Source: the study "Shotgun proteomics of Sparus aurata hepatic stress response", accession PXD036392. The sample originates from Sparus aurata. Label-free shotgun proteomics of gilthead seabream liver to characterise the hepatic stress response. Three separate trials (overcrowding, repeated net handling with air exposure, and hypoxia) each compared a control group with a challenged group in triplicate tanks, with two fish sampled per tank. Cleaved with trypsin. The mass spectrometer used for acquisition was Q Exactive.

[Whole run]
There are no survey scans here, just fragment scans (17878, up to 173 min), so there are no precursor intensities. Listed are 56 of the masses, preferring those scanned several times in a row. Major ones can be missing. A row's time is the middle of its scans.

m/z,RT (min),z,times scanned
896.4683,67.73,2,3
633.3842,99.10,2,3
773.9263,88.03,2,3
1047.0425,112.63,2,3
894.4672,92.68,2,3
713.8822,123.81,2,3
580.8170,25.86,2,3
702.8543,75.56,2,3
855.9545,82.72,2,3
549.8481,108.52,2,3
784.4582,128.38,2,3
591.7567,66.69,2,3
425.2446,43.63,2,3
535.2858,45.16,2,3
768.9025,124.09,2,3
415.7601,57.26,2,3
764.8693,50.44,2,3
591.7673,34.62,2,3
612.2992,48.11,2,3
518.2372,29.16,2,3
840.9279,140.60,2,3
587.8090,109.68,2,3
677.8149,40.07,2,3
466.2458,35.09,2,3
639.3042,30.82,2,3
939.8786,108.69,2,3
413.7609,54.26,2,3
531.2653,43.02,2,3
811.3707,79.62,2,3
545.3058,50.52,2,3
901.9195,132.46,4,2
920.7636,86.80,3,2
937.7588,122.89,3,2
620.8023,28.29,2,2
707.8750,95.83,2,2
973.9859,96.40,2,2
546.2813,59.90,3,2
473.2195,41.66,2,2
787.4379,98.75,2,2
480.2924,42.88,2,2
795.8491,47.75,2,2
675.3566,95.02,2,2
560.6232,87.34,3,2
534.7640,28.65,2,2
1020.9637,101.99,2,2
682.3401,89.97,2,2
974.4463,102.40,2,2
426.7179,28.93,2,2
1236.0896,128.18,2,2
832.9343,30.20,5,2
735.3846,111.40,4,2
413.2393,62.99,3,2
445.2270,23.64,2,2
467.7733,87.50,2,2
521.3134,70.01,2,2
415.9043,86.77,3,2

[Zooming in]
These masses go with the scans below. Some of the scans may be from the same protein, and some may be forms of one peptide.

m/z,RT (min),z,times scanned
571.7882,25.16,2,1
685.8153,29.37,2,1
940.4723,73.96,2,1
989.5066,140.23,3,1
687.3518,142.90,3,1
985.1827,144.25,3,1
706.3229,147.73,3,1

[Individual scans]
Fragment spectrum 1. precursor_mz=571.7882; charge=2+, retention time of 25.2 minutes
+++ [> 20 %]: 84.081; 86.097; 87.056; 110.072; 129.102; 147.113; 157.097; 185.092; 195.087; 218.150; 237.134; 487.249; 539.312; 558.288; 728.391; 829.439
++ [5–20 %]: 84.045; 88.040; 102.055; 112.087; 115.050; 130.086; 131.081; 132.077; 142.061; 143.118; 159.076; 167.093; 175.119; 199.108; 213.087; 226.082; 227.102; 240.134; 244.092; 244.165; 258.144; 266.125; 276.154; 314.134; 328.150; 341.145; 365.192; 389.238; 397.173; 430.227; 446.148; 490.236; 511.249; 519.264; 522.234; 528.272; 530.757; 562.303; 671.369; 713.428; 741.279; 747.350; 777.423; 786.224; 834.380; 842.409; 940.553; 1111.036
Matched peaks: y1 +K 147.113, y2 +A 218.150, y4 +PD 430.227, y5 +G 487.249, y6 +A 558.288, y7 +I 671.369, y8 +G 728.391, y9 +T 829.439, y11++ +PE 528.272, b2 +SP 185.092, b3 +E 314.134, y1-H2O 129.102, y1-NH3 130.086, y11-H2O++ 519.264, b4-H2O 397.173, a2 157.097, internal PET 328.150, internal AGPD 341.145, Imm-E-H2O 84.045, Imm-K-NH3 84.081, Imm-L/I 86.097, Imm-D 88.040, Imm-E 102.055
Peptide candidates:
1) SPETGIAGPDAK 99%
From: AHNAK nucleoprotein (AHNAK, A0A671VWS5)

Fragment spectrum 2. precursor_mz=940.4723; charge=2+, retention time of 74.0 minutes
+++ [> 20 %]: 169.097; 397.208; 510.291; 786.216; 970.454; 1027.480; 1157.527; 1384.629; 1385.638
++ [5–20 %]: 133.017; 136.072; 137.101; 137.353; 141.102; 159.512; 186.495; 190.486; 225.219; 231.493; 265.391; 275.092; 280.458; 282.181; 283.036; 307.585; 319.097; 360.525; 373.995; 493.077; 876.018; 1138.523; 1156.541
Matched peaks: y9 970.454, y10 +G 1027.480, y11 +E 1156.541, y13 +DI 1384.629, y11-H2O 1138.523, internal PAI 282.181, internal PAID 397.208, internal PAIDI 510.291, y13 isotope 1385.638
Peptide candidates:
1) LTPAIDIEGPDTNNQGPK 60%
From: AHNAK nucleoprotein (AHNAK, A0A671VWS5), if the peptide is right

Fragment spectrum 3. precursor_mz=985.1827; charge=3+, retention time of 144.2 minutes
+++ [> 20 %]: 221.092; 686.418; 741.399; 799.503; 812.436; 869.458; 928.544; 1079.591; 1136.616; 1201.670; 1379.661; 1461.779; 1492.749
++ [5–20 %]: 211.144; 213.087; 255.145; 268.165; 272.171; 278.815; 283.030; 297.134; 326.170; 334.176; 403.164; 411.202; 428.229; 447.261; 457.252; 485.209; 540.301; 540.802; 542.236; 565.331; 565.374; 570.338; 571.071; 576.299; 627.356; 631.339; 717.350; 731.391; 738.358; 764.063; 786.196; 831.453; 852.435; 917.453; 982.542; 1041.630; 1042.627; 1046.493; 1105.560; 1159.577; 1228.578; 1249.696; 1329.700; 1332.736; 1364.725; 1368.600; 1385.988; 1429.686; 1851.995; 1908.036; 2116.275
Matched peaks: y2 +PR 272.171, y4 +AN 457.252, y5 +L 570.338, y6 +G 627.356, y7 +N 741.399, y8 +A 812.436, y9 +G 869.458, y10 +I 982.542, y11 +P 1079.591, y11++ 540.301, y12 +G 1136.616, y13 +L 1249.696, y14 +D 1364.725, y15 +P 1461.779, y15++ 731.391, b2 +GY 221.092, b3 +I 334.176, b4 +L 447.261, b5 +E 576.299, b12 1379.661, b13 +L 1492.749, y2-NH3 255.145, y9-NH3 852.435, internal LP 211.144, internal PD 213.087, internal LGP 268.165, internal LPD 326.170
Peptide candidates:
1) GYILEVYGAHFELPDLGPIGANGLANPR 99%
From: Homogentisate 1,2-dioxygenase (HGD, A0A671WMF0)

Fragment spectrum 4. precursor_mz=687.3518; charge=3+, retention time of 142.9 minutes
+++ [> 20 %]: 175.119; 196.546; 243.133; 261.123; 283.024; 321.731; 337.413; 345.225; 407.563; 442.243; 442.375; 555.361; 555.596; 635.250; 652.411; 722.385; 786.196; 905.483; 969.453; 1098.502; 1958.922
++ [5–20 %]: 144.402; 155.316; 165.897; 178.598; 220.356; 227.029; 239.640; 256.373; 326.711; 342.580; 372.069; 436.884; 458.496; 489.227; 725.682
Matched peaks: y1 +R 175.119, y3 +AV 345.225, y5 +PL 555.361, y6 +P 652.411, y6++ 326.711, b8 969.453, b9 +E 1098.502
Peptide candidates:
1) FANAEHWLEYFPPLAVR 90%
From: Leucine--tRNA ligase, cytoplasmic (LARS1, A0A671UWT6)

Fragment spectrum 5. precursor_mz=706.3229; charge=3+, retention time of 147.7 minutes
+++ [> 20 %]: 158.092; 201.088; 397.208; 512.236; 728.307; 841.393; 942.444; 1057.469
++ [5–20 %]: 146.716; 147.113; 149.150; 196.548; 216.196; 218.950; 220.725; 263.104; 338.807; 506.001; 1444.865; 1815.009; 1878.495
Matched peaks: y1 +K 147.113, y3 +SY 397.208, y4 +D 512.236, y6 +SE 728.307, y7 +L 841.393, y8 +T 942.444, y9 +D 1057.469, a2 158.092, internal AE 201.088, internal FD 263.104
Peptide candidates:
1) NAFDDAIAELDTLSEDSYK 90%
From: Tyrosine 3-monooxygenase/tryptophan 5-monooxygenase activation protein, beta polypeptide like (LOC115567184, A0A671V5M6)

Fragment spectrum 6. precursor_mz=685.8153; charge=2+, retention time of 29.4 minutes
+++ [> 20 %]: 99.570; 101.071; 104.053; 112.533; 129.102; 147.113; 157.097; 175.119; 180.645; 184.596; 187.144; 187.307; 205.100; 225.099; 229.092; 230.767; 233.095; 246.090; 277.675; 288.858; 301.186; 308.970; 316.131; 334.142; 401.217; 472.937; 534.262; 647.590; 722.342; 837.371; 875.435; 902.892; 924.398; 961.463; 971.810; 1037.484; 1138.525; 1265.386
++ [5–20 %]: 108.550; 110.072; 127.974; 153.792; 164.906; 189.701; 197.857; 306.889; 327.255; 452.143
Matched peaks: y1 +R 175.119, y7 722.342, y9 +SD 924.398, y10 +L 1037.484, y11 +T 1138.525, b2 +TM 233.095, b3 +T 334.142, b5 +LS 534.262, b8 +DST 837.371, b3-H2O 316.131, a2 205.100, Imm-M 104.053
Peptide candidates:
1) TMTLSDSTNTGSR 99%
From: AHNAK nucleoprotein (AHNAK, A0A671VWS5)

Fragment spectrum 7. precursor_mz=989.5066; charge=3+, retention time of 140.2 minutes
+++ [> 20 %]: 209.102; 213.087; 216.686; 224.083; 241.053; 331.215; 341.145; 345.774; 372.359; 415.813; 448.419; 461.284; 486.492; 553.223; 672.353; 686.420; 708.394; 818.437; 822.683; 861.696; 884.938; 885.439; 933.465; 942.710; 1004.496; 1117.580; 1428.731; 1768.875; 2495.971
Matched peaks: y3 +WKK 461.284, y6 +VEE 818.437, y7 +D 933.465, y8 +A 1004.496, y9 +L 1117.580, y12 +PDV 1428.731, y15 +PQD 1768.875, y15++ 884.938, internal PQD 341.145, internal PQDPD 553.223, y15++ isotope 885.439
Peptide candidates:
1) STGNPILLDSSIPQDPDVLADVEEWKK 90%
From: 5'-nucleotidase (NT5E, A0A671URP3)

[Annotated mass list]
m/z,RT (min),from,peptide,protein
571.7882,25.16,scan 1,SPETGIAGPDAK,AHNAK
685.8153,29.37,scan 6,TMTLSDSTNTGSR,AHNAK
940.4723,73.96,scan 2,LTPAIDIEGPDTNNQGPK (uncertain),"AHNAK, if the peptide is right"
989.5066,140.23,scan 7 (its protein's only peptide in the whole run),STGNPILLDSSIPQDPDVLADVEEWKK,NT5E (rests on one peptide)
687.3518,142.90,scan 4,FANAEHWLEYFPPLAVR,LARS1
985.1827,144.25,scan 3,GYILEVYGAHFELPDLGPIGANGLANPR,HGD
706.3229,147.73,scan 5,NAFDDAIAELDTLSEDSYK,"Tyrosine 3-monooxygenase/tryptophan 5-monooxygenase activation protein, beta polypeptide like (A0A671V5M6)"

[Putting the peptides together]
- Scans 1 and 6: 2 peptides of AHNAK nucleoprotein (AHNAK, A0A671VWS5). These scans cover residues 242-254 and 905-916 of its 6582 residues. Scan 2 may belong here too.